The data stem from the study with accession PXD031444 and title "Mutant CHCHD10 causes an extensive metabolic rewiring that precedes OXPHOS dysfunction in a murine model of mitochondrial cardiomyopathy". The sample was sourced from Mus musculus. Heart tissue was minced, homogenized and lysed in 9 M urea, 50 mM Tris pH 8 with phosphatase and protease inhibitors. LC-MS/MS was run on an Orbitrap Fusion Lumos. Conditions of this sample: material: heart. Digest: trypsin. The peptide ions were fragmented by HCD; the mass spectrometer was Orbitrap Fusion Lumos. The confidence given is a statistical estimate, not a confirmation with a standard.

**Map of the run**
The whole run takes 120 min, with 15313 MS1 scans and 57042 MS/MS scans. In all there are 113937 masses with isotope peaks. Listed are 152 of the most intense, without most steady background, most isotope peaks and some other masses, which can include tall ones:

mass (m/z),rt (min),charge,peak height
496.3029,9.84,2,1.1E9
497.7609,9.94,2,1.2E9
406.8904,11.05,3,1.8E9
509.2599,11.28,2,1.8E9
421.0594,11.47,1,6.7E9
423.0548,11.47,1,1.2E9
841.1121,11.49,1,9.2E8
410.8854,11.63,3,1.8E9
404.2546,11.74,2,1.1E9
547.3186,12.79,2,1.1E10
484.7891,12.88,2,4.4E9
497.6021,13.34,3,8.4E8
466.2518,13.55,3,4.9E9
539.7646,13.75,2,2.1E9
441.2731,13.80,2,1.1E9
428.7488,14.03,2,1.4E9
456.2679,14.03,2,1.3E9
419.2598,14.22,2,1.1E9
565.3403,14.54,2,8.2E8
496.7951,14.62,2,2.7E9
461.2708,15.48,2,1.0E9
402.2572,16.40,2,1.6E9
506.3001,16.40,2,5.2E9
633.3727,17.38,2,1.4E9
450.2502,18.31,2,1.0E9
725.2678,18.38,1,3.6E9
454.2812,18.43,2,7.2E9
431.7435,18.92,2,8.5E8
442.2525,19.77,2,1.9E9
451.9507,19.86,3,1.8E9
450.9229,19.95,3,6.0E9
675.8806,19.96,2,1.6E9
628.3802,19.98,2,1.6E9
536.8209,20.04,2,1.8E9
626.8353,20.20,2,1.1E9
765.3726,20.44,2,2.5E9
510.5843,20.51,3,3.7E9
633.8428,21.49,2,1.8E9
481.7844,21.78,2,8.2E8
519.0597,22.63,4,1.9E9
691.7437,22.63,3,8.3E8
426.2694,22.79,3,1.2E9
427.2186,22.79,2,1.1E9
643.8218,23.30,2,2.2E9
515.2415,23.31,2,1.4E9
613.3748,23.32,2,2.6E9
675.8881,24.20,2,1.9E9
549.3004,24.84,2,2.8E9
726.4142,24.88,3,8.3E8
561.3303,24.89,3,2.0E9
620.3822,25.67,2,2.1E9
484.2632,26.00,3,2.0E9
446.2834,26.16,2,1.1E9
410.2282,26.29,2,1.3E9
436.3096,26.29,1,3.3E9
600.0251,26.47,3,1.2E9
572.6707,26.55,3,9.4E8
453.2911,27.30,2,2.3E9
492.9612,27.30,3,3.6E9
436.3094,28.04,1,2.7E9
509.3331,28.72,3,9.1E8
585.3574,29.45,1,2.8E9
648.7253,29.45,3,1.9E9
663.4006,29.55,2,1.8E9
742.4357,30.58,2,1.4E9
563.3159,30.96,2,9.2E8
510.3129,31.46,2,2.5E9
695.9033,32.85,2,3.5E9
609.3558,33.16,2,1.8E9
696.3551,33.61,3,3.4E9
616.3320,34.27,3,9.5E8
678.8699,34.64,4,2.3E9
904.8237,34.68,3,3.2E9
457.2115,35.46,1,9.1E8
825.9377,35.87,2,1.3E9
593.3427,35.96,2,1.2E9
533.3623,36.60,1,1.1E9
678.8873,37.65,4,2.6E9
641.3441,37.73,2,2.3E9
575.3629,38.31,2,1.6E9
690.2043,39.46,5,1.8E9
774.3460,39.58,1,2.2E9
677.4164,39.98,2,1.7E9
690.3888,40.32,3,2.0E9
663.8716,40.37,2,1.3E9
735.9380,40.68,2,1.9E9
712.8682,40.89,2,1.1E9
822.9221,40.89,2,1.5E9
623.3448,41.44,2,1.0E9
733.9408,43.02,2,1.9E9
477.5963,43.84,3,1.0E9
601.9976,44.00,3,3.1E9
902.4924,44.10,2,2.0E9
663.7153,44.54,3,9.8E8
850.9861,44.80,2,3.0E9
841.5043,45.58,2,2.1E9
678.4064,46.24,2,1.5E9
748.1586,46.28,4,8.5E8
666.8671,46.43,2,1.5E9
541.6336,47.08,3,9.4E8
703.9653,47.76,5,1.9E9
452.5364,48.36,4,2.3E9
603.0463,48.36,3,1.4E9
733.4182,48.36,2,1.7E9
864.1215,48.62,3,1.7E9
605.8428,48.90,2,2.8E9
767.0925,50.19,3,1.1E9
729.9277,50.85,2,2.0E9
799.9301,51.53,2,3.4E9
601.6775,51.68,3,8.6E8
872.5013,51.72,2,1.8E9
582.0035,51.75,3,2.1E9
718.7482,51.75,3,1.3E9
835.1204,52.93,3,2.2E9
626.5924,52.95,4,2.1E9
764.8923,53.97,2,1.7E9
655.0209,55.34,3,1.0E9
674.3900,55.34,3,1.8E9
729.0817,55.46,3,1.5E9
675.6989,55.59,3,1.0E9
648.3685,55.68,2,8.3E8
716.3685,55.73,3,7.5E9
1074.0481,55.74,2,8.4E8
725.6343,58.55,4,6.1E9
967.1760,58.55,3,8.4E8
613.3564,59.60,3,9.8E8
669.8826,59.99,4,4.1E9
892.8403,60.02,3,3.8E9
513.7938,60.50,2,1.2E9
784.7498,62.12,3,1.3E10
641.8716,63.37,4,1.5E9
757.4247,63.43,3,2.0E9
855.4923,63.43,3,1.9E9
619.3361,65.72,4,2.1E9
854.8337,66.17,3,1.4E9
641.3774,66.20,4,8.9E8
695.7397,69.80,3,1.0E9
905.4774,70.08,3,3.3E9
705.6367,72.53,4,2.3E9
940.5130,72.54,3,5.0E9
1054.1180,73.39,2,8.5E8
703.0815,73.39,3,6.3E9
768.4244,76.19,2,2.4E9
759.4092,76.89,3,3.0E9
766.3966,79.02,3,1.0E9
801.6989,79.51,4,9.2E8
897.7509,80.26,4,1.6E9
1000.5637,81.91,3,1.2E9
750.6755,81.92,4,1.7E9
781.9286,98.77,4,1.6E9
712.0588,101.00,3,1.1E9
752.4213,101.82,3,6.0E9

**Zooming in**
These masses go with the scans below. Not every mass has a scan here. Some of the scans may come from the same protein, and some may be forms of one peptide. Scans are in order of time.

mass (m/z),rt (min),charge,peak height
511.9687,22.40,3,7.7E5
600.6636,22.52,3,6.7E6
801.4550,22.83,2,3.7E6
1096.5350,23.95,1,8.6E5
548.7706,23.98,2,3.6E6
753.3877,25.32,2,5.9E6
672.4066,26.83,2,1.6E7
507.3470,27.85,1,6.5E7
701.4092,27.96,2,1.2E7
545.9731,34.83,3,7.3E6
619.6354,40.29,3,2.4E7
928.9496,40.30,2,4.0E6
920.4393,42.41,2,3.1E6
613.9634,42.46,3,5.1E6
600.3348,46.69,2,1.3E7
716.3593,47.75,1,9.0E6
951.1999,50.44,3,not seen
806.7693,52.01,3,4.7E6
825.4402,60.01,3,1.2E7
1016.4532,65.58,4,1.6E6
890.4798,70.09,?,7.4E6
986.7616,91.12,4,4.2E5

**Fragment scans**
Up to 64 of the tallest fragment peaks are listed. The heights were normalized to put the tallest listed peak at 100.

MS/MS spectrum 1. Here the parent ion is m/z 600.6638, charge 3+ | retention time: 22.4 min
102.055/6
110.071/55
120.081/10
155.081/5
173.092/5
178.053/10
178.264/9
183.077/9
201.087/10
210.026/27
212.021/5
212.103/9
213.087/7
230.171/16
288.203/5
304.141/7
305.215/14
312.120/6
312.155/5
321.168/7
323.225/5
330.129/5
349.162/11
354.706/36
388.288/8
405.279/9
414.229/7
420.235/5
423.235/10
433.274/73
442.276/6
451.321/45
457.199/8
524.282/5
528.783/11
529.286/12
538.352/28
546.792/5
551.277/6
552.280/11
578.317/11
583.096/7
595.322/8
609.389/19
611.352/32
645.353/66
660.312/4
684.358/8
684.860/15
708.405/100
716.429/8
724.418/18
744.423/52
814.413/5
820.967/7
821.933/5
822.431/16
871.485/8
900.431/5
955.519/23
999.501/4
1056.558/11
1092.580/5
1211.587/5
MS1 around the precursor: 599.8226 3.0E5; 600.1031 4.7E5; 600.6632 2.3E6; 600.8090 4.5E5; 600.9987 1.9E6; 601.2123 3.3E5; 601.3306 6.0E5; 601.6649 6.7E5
Peak identities:
y1 451.321
y2 611.352
y3 708.405
y3²⁺ 354.706
y4²⁺ 423.235
y6 1056.558
y6²⁺ 528.783
y7²⁺ 578.317
y9²⁺ 684.358
b1 433.274
b3 645.353
b4 744.423
b6 955.519
b7 1092.580
b7²⁺ 546.792
b8²⁺ 595.322
a1 405.279
a4 716.429
internal-PN 212.103
internal-PD 213.087
internal-PDV 312.155
internal-PNH 349.162
internal-PDVPNH 660.312
H immonium 110.071
cleaved tag 305.215
y6²⁺ isotope 529.286
Plausible peptides: {"(+304.21)-QPDVPNHPC(+57.02)K(+304.21)": 0.99}
Source protein: Prolow-density lipoprotein receptor-related protein 1 (Lrp1, Q91ZX7)

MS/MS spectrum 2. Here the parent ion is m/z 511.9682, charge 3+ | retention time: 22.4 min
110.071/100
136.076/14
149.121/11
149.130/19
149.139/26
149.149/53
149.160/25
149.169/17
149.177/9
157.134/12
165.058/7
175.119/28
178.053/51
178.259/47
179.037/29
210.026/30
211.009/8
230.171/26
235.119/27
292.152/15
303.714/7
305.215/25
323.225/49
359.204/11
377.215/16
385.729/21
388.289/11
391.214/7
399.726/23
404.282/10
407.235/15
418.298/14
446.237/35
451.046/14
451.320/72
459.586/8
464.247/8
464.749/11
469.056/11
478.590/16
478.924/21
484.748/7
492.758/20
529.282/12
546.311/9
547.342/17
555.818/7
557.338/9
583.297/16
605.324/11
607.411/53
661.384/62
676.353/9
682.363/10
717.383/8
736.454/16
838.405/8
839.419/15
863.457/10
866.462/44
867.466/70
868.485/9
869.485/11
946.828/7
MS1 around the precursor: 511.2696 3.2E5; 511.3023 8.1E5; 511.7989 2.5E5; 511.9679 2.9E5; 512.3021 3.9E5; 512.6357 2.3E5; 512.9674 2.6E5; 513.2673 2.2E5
Peak identities:
y1 451.320
y3 607.411
y4 736.454
b1 418.298
b2 547.342
b3 661.384
b4²⁺ 399.726
b5²⁺ 464.247
b6²⁺ 492.758
b4-NH3²⁺ 391.214
H immonium 110.071
cleaved tag 305.215
Plausible peptides: {"(+304.21)-IENHEGVK(+304.21)": 0.99}
Source protein: Pyruvate kinase PKLR (Pklr, P53657)

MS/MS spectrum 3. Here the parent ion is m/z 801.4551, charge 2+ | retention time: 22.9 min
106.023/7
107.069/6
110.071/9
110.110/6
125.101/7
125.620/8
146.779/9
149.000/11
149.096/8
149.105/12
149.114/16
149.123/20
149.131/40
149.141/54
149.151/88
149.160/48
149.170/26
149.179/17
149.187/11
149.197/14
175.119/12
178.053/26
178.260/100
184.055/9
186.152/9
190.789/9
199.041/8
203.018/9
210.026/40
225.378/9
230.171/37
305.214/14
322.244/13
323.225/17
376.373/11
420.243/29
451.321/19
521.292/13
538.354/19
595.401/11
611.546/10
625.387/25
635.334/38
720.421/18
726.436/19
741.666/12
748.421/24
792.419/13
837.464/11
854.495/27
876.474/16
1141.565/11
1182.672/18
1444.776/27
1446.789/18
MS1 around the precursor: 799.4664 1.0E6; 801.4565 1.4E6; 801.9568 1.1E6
Peak identities:
y1 451.321
y2 538.354
y3 625.387
y4 726.436
y5 854.495
y8 1182.672
b1 420.243
b2 521.292
b3 635.334
b4 748.421
b5 876.474
y5-NH3 837.464
a4 720.421
cleaved tag 305.214
Plausible peptides: {"(+304.21)-DTNIQTSSK(+304.21)": 0.99}
Source protein: Peptidyl-prolyl cis-trans isomerase FKBP3 (Fkbp3, Q62446)

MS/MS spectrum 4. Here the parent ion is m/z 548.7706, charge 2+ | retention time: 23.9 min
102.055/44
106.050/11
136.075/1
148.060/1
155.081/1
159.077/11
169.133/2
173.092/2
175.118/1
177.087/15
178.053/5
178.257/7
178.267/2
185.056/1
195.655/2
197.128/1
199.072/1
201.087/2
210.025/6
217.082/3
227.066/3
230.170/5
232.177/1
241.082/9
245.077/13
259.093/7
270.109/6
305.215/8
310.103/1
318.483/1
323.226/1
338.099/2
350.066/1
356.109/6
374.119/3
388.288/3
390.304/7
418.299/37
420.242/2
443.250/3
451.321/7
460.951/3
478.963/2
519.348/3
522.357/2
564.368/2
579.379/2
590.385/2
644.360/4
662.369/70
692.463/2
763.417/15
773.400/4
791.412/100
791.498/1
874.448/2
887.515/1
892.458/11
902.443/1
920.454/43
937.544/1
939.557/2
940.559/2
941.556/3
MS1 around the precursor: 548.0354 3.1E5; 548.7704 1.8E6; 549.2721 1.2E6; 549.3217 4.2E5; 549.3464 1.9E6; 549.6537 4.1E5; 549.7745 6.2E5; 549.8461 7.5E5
Peak identities:
y1 106.050
y2 177.087
b1 418.299
b3 662.369
b4 791.412
b5 920.454
y2-H2O 159.077
b3-H2O 644.360
b4-H2O 773.400
b5-H2O 902.443
a1 390.304
a2 519.348
a4 763.417
a5 892.458
internal-EA-CO 173.092
internal-EA 201.087
internal-ED-CO 217.082
internal-ED-H2O 227.066
internal-EE-H2O 241.082
internal-ED 245.077
internal-EE 259.093
internal-EDE-H2O 356.109
internal-EDE 374.119
E immonium 102.055
cleaved tag 305.215
Plausible peptides: {"(+304.21)-IEDEEAS": 0.95}
Source protein: Proliferating cell nuclear antigen (Pcna, P17918)

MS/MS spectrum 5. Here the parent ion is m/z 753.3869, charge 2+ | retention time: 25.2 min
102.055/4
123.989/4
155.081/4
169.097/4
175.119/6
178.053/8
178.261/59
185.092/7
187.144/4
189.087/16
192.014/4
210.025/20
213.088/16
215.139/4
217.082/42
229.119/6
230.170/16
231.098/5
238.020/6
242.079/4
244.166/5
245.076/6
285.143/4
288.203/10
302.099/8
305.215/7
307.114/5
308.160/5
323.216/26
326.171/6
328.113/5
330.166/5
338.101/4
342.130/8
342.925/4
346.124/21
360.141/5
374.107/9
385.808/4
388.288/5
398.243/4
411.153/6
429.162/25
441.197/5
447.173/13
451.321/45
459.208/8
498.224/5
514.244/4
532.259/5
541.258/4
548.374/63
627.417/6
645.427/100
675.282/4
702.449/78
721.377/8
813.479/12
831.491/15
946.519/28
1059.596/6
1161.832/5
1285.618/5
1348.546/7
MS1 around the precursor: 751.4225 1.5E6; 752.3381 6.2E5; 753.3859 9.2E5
Peak identities:
y1 451.321
y2 548.374
y3 645.427
y4 702.449
y5 831.491
y6 946.519
y7 1059.596
b2 217.082
b3 346.124
b4 447.173
b6 675.282
y3-H2O 627.417
y5-H2O 813.479
b3-H2O 328.113
b4-H2O 429.162
a2 189.087
internal-GP 155.081
internal-TL-CO 187.144
internal-ET-H2O 213.088
internal-TL 215.139
internal-LD 229.119
internal-ET 231.098
internal-DE 245.076
internal-DEG 302.099
internal-TLD 330.166
internal-EET-H2O 342.130
internal-EET 360.141
internal-ETLD 459.208
E immonium 102.055
cleaved tag 305.215
Plausible peptides: {"SEETLDEGPPK(+304.21)": 0.99}
Source protein: Peptidyl-prolyl cis-trans isomerase FKBP3 (Fkbp3, Q62446)

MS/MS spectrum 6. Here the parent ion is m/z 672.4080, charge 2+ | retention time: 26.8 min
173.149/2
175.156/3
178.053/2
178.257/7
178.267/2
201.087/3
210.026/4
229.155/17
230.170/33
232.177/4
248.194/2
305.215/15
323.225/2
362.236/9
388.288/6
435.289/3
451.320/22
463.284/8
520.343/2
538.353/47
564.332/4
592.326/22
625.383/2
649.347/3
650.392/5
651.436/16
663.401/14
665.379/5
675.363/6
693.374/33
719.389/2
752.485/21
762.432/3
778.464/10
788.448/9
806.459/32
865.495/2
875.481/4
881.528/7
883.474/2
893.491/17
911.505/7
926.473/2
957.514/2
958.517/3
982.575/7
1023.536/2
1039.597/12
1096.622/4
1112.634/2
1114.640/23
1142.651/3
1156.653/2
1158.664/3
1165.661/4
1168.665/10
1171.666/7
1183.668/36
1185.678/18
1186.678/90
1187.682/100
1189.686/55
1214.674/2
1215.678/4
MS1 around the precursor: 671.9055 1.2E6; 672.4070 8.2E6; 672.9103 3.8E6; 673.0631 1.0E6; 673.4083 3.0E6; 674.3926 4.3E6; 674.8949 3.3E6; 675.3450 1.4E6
Peak identities:
y1 451.320
y2 538.353
y3 651.436
y4 752.485
y5 881.528
y6 982.575
b1 362.236
b2 463.284
b3 592.326
b4 693.374
b5 806.459
b6 893.491
y2-H2O 520.343
b4-H2O 675.363
b5-H2O 788.448
b6-H2O 875.481
a2 435.289
a3 564.332
a4 665.379
a5 778.464
a6 865.495
precursor-H2O²⁺ 663.401
cleaved tag 305.215
Plausible peptides: {"(+304.21)-GTETISK(+304.21)": 0.95}
Source protein: Peptidyl-prolyl cis-trans isomerase FKBP3 (Fkbp3, Q62446)

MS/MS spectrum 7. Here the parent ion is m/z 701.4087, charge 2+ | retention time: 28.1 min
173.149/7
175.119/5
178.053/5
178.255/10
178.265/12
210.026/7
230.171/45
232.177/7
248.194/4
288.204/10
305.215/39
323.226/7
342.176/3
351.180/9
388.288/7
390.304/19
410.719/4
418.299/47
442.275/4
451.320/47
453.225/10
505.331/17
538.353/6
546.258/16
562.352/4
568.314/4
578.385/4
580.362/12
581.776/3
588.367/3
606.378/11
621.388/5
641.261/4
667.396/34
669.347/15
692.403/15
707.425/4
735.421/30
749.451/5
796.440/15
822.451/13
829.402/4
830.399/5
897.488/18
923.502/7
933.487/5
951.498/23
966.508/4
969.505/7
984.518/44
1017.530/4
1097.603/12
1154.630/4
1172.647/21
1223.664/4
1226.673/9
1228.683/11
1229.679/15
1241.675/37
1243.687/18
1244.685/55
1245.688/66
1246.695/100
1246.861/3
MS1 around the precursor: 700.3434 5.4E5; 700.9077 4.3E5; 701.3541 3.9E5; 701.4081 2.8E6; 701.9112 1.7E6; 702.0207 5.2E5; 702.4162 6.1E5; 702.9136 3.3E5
Peak identities:
y1 451.320
y2 580.362
y3 667.396
y4 796.440
y5 897.488
y6 984.518
b1 418.299
b2 505.331
b3 606.378
b4 735.421
b5 822.451
b6 951.498
y2-H2O 562.352
y6-H2O 966.508
b3-H2O 588.367
b6-H2O 933.487
a1 390.304
a3 578.385
a4 707.425
a6 923.502
precursor-H2O²⁺ 692.403
cleaved tag 305.215
Plausible peptides: {"(+304.21)-LSTESEK(+304.21)": 0.99}
Source protein: NADH dehydrogenase [ubiquinone] flavoprotein 3, mitochondrial (Ndufv3, Q8BK30)

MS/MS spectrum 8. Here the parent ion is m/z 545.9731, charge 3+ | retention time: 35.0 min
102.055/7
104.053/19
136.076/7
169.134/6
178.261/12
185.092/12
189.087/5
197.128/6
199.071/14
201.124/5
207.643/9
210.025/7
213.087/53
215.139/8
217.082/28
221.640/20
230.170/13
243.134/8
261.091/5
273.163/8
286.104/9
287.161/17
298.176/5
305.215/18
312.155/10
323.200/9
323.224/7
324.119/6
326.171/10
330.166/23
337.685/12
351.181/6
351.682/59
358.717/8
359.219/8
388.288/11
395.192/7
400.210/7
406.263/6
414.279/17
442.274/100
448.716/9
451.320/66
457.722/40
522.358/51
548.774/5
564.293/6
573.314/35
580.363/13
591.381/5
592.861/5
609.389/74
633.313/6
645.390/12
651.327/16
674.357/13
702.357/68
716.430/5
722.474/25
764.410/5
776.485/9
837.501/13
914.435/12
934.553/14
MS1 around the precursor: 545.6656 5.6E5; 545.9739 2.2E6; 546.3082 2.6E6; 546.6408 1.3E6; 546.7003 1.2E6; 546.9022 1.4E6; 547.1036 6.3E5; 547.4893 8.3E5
Peak identities:
y1 451.320
y2 522.358
y3 609.389
y4 722.474
y5 837.501
y6 934.553
b1 442.274
b1²⁺ 221.640
b2 573.314
b2²⁺ 287.161
b3 702.357
b3²⁺ 351.682
b4²⁺ 400.210
b5 914.435
b5²⁺ 457.722
y3-H2O 591.381
b5-H2O²⁺ 448.716
b7-H2O²⁺ 548.774
a1 414.279
a3 674.357
internal-PD-CO 185.092
internal-LS 201.124
internal-PD 213.087
internal-ME 261.091
internal-PDL 326.171
E immonium 102.055
M immonium 104.053
cleaved tag 305.215
Plausible peptides: {"(+304.21)-HMEPDLSAK(+304.21)": 0.99}
Source protein: Evolutionarily conserved signaling intermediate in Toll pathway, mitochondrial (Ecsit, Q9QZH6)

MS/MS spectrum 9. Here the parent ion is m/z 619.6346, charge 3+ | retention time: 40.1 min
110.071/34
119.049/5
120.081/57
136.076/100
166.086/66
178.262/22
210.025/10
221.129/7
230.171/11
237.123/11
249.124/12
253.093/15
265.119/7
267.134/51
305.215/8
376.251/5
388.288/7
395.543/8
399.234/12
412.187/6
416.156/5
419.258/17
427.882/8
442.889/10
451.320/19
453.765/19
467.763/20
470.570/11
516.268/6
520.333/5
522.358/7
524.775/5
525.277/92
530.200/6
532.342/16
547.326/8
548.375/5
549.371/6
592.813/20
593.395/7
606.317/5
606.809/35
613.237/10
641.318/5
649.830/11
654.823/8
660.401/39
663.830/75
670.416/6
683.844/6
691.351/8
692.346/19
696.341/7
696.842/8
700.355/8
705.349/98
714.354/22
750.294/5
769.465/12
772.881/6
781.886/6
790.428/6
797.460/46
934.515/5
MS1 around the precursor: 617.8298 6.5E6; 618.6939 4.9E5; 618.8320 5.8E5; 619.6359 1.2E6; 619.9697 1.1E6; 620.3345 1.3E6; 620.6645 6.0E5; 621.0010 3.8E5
Peak identities:
y1 166.086
y2 267.134
b1 419.258
b2 532.342
b3 660.401
b4 797.460
b4²⁺ 399.234
b5 934.515
b5²⁺ 467.763
b6²⁺ 525.277
b7²⁺ 606.809
b8²⁺ 663.830
b9²⁺ 714.354
y2-H2O 249.124
y3-H2O 412.187
b6-H2O²⁺ 516.268
b8-H2O²⁺ 654.823
b9-H2O²⁺ 705.349
a4 769.465
internal-TY-CO 237.123
internal-HD 253.093
internal-TY 265.119
internal-HDY 416.156
internal-HDYN 530.200
H immonium 110.071
F immonium 120.081
Y immonium 136.076
cleaved tag 305.215
Plausible peptides: {"(+304.21)-NLQHHDYNTYTF": 0.99}
Source protein: NADH dehydrogenase [ubiquinone] flavoprotein 3, mitochondrial (Ndufv3, Q8BK30)

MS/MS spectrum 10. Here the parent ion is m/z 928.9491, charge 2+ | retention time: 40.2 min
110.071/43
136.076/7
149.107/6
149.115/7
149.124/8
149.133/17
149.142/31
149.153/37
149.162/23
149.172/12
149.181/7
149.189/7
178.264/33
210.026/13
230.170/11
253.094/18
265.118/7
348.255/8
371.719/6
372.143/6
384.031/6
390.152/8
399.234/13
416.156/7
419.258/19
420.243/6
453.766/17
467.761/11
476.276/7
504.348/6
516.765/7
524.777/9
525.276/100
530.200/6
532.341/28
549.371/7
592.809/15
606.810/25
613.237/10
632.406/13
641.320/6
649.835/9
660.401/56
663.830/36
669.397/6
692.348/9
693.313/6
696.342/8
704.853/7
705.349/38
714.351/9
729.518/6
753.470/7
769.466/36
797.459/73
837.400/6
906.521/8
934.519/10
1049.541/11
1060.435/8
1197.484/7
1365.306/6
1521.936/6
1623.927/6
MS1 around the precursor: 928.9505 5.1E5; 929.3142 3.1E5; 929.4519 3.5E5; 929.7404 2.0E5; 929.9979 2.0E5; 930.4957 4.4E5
Same neutral mass as scan 9, in a different charge state and at about the same time. Shared peaks include scan 9's b2, b3, b4, b5, b6²⁺, b7²⁺, b8²⁺ and b9²⁺.
Peak identities:
y8 1060.435
b1 419.258
b2 532.341
b3 660.401
b4 797.459
b5 934.519
b6 1049.541
b6²⁺ 525.276
b7²⁺ 606.810
b8²⁺ 663.830
b9²⁺ 714.351
b6-NH3²⁺ 516.765
b9-H2O²⁺ 705.349
b11-H2O²⁺ 837.400
a2 504.348
a3 632.406
a4 769.466
a5 906.521
internal-HD 253.094
internal-TY 265.118
internal-HHD 390.152
internal-HDY 416.156
internal-HDYN 530.200
H immonium 110.071
Y immonium 136.076
Plausible peptides: {"(+304.21)-NLQHHDYNTYTF": 0.99}
Source protein: NADH dehydrogenase [ubiquinone] flavoprotein 3, mitochondrial (Ndufv3, Q8BK30)

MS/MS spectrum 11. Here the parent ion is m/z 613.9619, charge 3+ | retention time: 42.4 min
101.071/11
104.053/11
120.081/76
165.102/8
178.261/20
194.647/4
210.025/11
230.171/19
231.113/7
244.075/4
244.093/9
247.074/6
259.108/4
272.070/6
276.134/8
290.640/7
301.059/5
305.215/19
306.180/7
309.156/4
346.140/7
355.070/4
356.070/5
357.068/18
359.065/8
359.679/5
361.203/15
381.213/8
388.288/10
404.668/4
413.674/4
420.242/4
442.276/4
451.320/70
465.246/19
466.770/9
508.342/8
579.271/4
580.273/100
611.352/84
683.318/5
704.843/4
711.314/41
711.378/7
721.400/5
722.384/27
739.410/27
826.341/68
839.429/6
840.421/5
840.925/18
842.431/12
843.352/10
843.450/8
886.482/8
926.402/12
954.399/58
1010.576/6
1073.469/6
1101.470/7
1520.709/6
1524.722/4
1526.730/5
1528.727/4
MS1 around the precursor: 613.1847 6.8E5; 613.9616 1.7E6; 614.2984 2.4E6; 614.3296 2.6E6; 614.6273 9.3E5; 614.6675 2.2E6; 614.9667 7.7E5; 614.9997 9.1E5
Peak identities:
y1 451.320
y2 611.352
y2²⁺ 306.180
y3 739.410
y4 886.482
b1 465.246
b2 580.273
b3 711.314
b4 826.341
b5 954.399
b6 1101.470
y3-H2O 721.400
y3-NH3 722.384
a3 683.318
a5 926.402
a6 1073.469
internal-DQ 244.093
internal-DM 247.074
internal-QF 276.134
Q immonium 101.071
M immonium 104.053
F immonium 120.081
cleaved tag 305.215
Plausible peptides: {"(+304.21)-C(+57.02)DMDQFQC(+57.02)K(+304.21)": 0.99}
Source protein: Prolow-density lipoprotein receptor-related protein 1 (Lrp1, Q91ZX7)

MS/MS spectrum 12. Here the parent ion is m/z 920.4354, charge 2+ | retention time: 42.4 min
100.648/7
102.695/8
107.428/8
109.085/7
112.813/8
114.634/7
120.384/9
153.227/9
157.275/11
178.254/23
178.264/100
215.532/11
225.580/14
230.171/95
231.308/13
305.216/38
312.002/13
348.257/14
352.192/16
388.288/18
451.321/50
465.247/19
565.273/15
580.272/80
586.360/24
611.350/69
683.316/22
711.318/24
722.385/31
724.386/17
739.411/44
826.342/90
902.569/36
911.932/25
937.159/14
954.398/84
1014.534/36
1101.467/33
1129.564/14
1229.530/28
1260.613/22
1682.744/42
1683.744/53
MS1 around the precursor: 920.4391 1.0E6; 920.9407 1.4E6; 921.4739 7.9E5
The same neutral mass as scan 11, in a different charge state and at about the same time. The peaks in common include scan 11's b2, b3, b4, b5, b6, y1, y2 and y3.
Peak identities:
y1 451.321
y2 611.350
y3 739.411
y5 1014.534
y6 1129.564
y7 1260.613
b1 465.247
b2 580.272
b3 711.318
b4 826.342
b5 954.398
b6 1101.467
b7 1229.530
y3-NH3 722.385
a3 683.316
precursor-NH3²⁺ 911.932
cleaved tag 305.216
Plausible peptides: {"(+304.21)-C(+57.02)DMDQFQC(+57.02)K(+304.21)": 0.99}
Source protein: Prolow-density lipoprotein receptor-related protein 1 (Lrp1, Q91ZX7)

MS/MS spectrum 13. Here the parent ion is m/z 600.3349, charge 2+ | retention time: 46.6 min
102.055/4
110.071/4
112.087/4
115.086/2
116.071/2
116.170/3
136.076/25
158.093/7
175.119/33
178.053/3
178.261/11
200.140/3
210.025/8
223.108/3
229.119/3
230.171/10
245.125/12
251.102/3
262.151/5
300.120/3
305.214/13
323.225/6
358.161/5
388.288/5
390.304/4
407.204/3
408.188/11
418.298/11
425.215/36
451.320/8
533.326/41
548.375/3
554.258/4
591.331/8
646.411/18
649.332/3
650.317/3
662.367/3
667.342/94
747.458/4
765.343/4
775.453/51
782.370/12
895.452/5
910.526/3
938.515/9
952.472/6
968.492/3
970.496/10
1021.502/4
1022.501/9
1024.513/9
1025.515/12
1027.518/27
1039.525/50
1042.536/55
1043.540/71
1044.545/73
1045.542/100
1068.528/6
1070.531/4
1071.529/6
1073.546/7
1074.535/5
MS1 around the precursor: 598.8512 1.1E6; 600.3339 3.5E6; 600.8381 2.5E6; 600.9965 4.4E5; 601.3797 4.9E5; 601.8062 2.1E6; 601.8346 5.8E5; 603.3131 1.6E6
Peak identities:
y1 175.119
y2 262.151
y3 425.215
y4 554.258
y5 667.342
y6 782.370
b1 418.298
b2 533.326
b3 646.411
b4 775.453
b5 938.515
y1-NH3 158.093
y2-NH3 245.125
y3-H2O 407.204
y3-NH3 408.188
y5-H2O 649.332
y5-NH3 650.317
y6-NH3 765.343
a1 390.304
a4 747.458
a5 910.526
precursor-H2O²⁺ 591.331
internal-YS-CO 223.108
internal-DL 229.119
internal-YS 251.102
internal-DLE 358.161
E immonium 102.055
R-NH3 immonium 112.087
Y immonium 136.076
cleaved tag 305.214
Plausible peptides: {"(+304.21)-LDLEYSR": 0.99}
Source protein: Evolutionarily conserved signaling intermediate in Toll pathway, mitochondrial (Ecsit, Q9QZH6)

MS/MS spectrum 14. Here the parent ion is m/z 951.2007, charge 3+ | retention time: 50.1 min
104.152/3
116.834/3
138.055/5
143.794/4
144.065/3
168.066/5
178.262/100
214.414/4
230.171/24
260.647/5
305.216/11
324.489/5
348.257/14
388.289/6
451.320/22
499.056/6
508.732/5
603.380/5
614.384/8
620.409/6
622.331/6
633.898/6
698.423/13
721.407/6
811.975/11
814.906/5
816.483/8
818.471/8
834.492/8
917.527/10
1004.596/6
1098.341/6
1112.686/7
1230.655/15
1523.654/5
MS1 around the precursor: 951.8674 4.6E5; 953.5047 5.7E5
Peak identities:
y1 451.320
y2 614.384
y4 816.483
y5 917.527
y8 1230.655
b3 622.331
b4 721.407
b5 834.492
b6²⁺ 633.898
b7²⁺ 698.423
cleaved tag 305.216
Plausible peptides: {"(+304.21)-TQ(+0.98)SVLK(+304.21)EPEPTDTTTYK(+304.21)": 0.95}
Source protein: NADH dehydrogenase [ubiquinone] flavoprotein 3, mitochondrial (Ndufv3, Q8BK30)

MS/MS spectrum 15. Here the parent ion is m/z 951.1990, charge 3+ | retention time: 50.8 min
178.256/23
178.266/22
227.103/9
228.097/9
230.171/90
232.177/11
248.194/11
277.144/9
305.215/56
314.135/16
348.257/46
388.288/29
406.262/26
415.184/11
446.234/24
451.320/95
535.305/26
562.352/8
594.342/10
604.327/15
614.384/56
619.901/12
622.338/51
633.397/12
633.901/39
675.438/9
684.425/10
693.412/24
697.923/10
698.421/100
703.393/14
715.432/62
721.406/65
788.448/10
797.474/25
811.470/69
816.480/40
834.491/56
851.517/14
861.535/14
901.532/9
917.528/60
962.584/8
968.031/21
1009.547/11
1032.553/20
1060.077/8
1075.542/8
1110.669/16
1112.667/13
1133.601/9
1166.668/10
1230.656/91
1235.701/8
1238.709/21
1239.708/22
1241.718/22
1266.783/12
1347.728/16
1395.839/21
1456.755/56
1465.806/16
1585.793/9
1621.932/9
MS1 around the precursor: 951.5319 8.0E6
Same precursor as scan 14. The peaks in common include that scan's b5, b6²⁺, b7²⁺, y1, y2, y4, y5 and y8.
Peak identities:
y1 451.320
y2 614.384
y3 715.432
y4 816.480
y5 917.528
y6 1032.553
y7 1133.601
y8 1230.656
y10 1456.755
y11 1585.793
y12²⁺ 1009.547
b1 406.262
b2 535.305
b3 622.338
b4 721.406
b5 834.491
b6 1266.783
b6²⁺ 633.901
b7 1395.839
b7²⁺ 698.421
b9 1621.932
b9²⁺ 811.470
b12²⁺ 968.031
b3-H2O 604.327
b4-H2O 703.393
b14-H2O²⁺ 1060.077
a3 594.342
a4 693.412
internal-EP 227.103
internal-PTD 314.135
internal-PTDT 415.184
internal-K(+304.21)E 562.352
internal-LK(+304.21)E 675.438
internal-K(+304.21)EPE 788.448
cleaved tag 305.215
Plausible peptides: {"(+304.21)-TQ(+0.98)SVLK(+304.21)EPEPTDTTTYK(+304.21)": 0.99}
Source protein: NADH dehydrogenase [ubiquinone] flavoprotein 3, mitochondrial (Ndufv3, Q8BK30)

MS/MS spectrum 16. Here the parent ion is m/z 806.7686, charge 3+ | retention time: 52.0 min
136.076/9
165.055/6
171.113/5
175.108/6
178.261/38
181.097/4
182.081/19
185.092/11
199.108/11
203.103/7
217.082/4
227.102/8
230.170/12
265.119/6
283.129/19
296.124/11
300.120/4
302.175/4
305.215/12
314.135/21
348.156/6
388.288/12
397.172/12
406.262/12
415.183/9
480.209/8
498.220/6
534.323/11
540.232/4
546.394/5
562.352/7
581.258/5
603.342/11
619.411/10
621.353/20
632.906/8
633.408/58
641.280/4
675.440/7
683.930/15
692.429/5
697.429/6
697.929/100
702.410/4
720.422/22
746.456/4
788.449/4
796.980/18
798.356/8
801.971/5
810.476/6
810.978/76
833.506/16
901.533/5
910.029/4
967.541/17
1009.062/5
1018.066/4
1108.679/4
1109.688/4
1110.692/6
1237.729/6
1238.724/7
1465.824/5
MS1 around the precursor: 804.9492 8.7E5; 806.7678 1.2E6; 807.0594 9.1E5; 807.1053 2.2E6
Peak identities:
y1 182.081
y2 283.129
y7 798.356
b1 406.262
b2 534.323
b3 621.353
b4 720.422
b5 833.506
b6²⁺ 633.408
b7²⁺ 697.929
b8²⁺ 746.456
b9²⁺ 810.978
b11²⁺ 910.029
b12²⁺ 967.541
b13²⁺ 1018.066
y2-H2O 265.119
b3-H2O 603.342
b4-H2O 702.410
b9-H2O²⁺ 801.971
b13-H2O²⁺ 1009.062
a4 692.429
internal-PT-CO 171.113
internal-TT-CO 175.108
internal-PT-H2O 181.097
internal-TT-H2O 185.092
internal-PT 199.108
internal-TT 203.103
internal-TD 217.082
internal-EP 227.102
internal-PTD-H2O 296.124
internal-PTD 314.135
internal-PTDT 415.183
internal-PEPTD 540.232
internal-LK(+304.21) 546.394
internal-K(+304.21)E 562.352
internal-PEPTDT 641.280
internal-LK(+304.21)E 675.440
internal-K(+304.21)EPE 788.449
Y immonium 136.076
cleaved tag 305.215
Plausible peptides: {"(+304.21)-TQSVLK(+304.21)EPEPTDTTTY": 0.99}
Source protein: NADH dehydrogenase [ubiquinone] flavoprotein 3, mitochondrial (Ndufv3, Q8BK30)

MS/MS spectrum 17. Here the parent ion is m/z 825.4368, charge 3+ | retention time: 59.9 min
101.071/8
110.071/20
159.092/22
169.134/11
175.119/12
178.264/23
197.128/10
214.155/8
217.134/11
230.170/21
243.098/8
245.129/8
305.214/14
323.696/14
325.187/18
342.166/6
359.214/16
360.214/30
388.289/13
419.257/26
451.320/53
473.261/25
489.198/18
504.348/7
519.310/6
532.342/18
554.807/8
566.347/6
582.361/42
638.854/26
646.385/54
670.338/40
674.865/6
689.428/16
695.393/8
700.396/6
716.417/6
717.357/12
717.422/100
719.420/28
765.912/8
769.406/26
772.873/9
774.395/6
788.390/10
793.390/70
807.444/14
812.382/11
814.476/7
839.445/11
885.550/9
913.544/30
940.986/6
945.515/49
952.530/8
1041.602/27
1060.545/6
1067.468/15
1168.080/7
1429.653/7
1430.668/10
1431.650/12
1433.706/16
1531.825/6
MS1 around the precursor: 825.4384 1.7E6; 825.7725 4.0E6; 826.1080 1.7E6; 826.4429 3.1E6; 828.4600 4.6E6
Peak identities:
y1 451.320
y2 582.361
y3 719.420
y3²⁺ 360.214
y5 945.515
y5²⁺ 473.261
y6 1060.545
y9 1433.706
y9²⁺ 717.357
b1 419.257
b2 532.342
b3 646.385
b4 717.422
b5 814.476
b6 913.544
b7 1041.602
y10-NH3²⁺ 772.873
b4-NH3 700.396
a2 504.348
a4 689.428
a6 885.550
internal-PV-CO 169.134
internal-PV 197.128
internal-PF-CO 217.134
internal-PF 245.129
internal-PVQ 325.187
internal-PFED 489.198
Q immonium 101.071
H immonium 110.071
cleaved tag 305.214
Plausible peptides: {"(+304.21)-NLNAPVQPFEDPEHMK(+304.21)": 0.99}
Source protein: Prolow-density lipoprotein receptor-related protein 1 (Lrp1, Q91ZX7)

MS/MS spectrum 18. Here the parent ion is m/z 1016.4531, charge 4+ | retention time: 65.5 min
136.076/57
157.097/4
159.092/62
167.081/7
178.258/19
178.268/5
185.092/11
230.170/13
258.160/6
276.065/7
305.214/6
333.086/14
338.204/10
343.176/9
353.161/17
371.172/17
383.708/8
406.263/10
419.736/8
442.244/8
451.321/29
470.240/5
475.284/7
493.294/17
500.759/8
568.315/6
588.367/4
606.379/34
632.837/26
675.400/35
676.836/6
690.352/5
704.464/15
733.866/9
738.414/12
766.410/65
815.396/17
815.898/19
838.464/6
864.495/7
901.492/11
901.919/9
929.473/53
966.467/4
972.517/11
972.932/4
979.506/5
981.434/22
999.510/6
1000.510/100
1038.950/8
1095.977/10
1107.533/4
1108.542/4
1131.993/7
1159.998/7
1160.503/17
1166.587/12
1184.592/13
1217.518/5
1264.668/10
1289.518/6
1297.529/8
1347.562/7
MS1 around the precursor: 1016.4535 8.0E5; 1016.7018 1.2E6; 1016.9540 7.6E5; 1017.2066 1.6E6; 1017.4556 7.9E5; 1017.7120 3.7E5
Peak identities:
y1 451.321
y4 704.464
y5 864.495
y7²⁺ 568.315
y8 1264.668
y8²⁺ 632.837
y9²⁺ 690.352
y10²⁺ 733.866
y11²⁺ 815.396
y14²⁺ 981.434
y15²⁺ 1038.950
y16²⁺ 1095.977
y18²⁺ 1159.998
y19²⁺ 1217.518
y20²⁺ 1297.529
b1 406.263
b2 493.294
b3 606.379
b4 766.410
b5 929.473
b6 1000.510
b8 1184.592
y14-NH3²⁺ 972.932
b2-H2O 475.284
b3-H2O 588.367
b8-H2O 1166.587
a4 738.414
a6 972.517
internal-GV 157.097
internal-PS-H2O 167.081
internal-PS 185.092
internal-C(+57.02)D 276.065
internal-C(+57.02)DG 333.086
internal-PSW-H2O 353.161
internal-PSW 371.172
internal-PSWV 470.240
Y immonium 136.076
W immonium 159.092
cleaved tag 305.214
y11²⁺ isotope 815.898
y18²⁺ isotope 1160.503
Plausible peptides: {"(+304.21)-TSLC(+57.02)YAPSWVC(+57.02)DGANDC(+57.02)GDYSDERDC(+57.02)PGVK(+304.21)": 0.99}
Source protein: Prolow-density lipoprotein receptor-related protein 1 (Lrp1, Q91ZX7)

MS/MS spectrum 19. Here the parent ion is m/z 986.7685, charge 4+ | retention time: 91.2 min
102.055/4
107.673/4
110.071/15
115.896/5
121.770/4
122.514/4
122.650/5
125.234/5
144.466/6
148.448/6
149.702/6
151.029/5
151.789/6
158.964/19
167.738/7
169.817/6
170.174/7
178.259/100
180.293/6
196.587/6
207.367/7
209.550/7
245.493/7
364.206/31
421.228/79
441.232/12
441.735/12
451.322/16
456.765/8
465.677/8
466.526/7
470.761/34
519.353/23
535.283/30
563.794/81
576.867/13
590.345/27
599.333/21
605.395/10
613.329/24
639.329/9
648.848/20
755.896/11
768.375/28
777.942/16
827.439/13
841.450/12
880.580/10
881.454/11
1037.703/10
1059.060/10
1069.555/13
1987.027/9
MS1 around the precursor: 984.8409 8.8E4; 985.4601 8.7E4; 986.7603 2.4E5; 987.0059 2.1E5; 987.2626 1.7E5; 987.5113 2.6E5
Peak identities:
y1 451.322
y4 1037.703
y4²⁺ 519.353
y5²⁺ 576.867
y8²⁺ 777.942
y13²⁺ 1059.060
b3 590.345
b4²⁺ 364.206
b5 841.450
b5²⁺ 421.228
b6²⁺ 470.761
b7 1069.555
b7²⁺ 535.283
b8²⁺ 563.794
b9²⁺ 613.329
b10²⁺ 648.848
b12²⁺ 755.896
E immonium 102.055
H immonium 110.071
Plausible peptides: {"(+304.21)-DGIHNVEGVAVDWMGDNLYWTDDGPK(+304.21)K(+304.21)": 0.90}
Source protein: Prolow-density lipoprotein receptor-related protein 1 (Lrp1, Q91ZX7)

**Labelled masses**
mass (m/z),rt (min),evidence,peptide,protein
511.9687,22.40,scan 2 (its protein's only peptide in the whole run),(+304.21)-IENHEGVK(+304.21),Pklr (rests on one peptide)
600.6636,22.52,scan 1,(+304.21)-QPDVPNHPC(+57.02)K(+304.21),Lrp1
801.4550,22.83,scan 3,(+304.21)-DTNIQTSSK(+304.21),Fkbp3
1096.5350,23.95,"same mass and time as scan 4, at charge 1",(+304.21)-IEDEEAS,Pcna
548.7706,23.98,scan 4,(+304.21)-IEDEEAS,Pcna
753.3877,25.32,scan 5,SEETLDEGPPK(+304.21),Fkbp3
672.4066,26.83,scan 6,(+304.21)-GTETISK(+304.21),Fkbp3
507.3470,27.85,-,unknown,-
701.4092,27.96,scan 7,(+304.21)-LSTESEK(+304.21),Ndufv3
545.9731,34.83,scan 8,(+304.21)-HMEPDLSAK(+304.21),Ecsit
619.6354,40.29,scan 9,(+304.21)-NLQHHDYNTYTF,Ndufv3
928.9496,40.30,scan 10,(+304.21)-NLQHHDYNTYTF,Ndufv3
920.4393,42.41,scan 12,(+304.21)-C(+57.02)DMDQFQC(+57.02)K(+304.21),Lrp1
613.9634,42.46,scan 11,(+304.21)-C(+57.02)DMDQFQC(+57.02)K(+304.21),Lrp1
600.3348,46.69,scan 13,(+304.21)-LDLEYSR,Ecsit
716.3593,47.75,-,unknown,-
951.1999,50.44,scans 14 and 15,(+304.21)-TQ(+0.98)SVLK(+304.21)EPEPTDTTTYK(+304.21),Ndufv3
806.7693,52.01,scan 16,(+304.21)-TQSVLK(+304.21)EPEPTDTTTY,Ndufv3
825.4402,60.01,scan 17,(+304.21)-NLNAPVQPFEDPEHMK(+304.21),Lrp1
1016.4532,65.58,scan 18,(+304.21)-TSLC(+57.02)YAPSWVC(+57.02)DGANDC(+57.02)GDYSDERDC(+57.02)PGVK(+304.21),Lrp1
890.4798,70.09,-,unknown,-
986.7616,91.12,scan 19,(+304.21)-DGIHNVEGVAVDWMGDNLYWTDDGPK(+304.21)K(+304.21),Lrp1

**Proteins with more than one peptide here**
- Scans 1, 11, 12, 17, 18 and 19: 5 peptides of Prolow-density lipoprotein receptor-related protein 1 (Lrp1, Q91ZX7). These scans cover residues 600-626, 2220-2235, 2664-2693, 3287-3296 and 3614-3622 of its 4545 residues.
- Scans 3, 5 and 6: 3 peptides of Peptidyl-prolyl cis-trans isomerase FKBP3 (Fkbp3, Q62446). These scans cover residues 74-80, 100-110 and 146-154 of its 224 residues.
- Scans 7, 9, 10, 14, 15 and 16: 4 peptides of NADH dehydrogenase [ubiquinone] flavoprotein 3, mitochondrial (Ndufv3, Q8BK30). These scans cover residues 35-41 and 52-80 of its 104 residues.
- Scans 8 and 13: 2 peptides of Evolutionarily conserved signaling intermediate in Toll pathway, mitochondrial (Ecsit, Q9QZH6). These scans cover residues 233-241 and 332-338 of its 435 residues.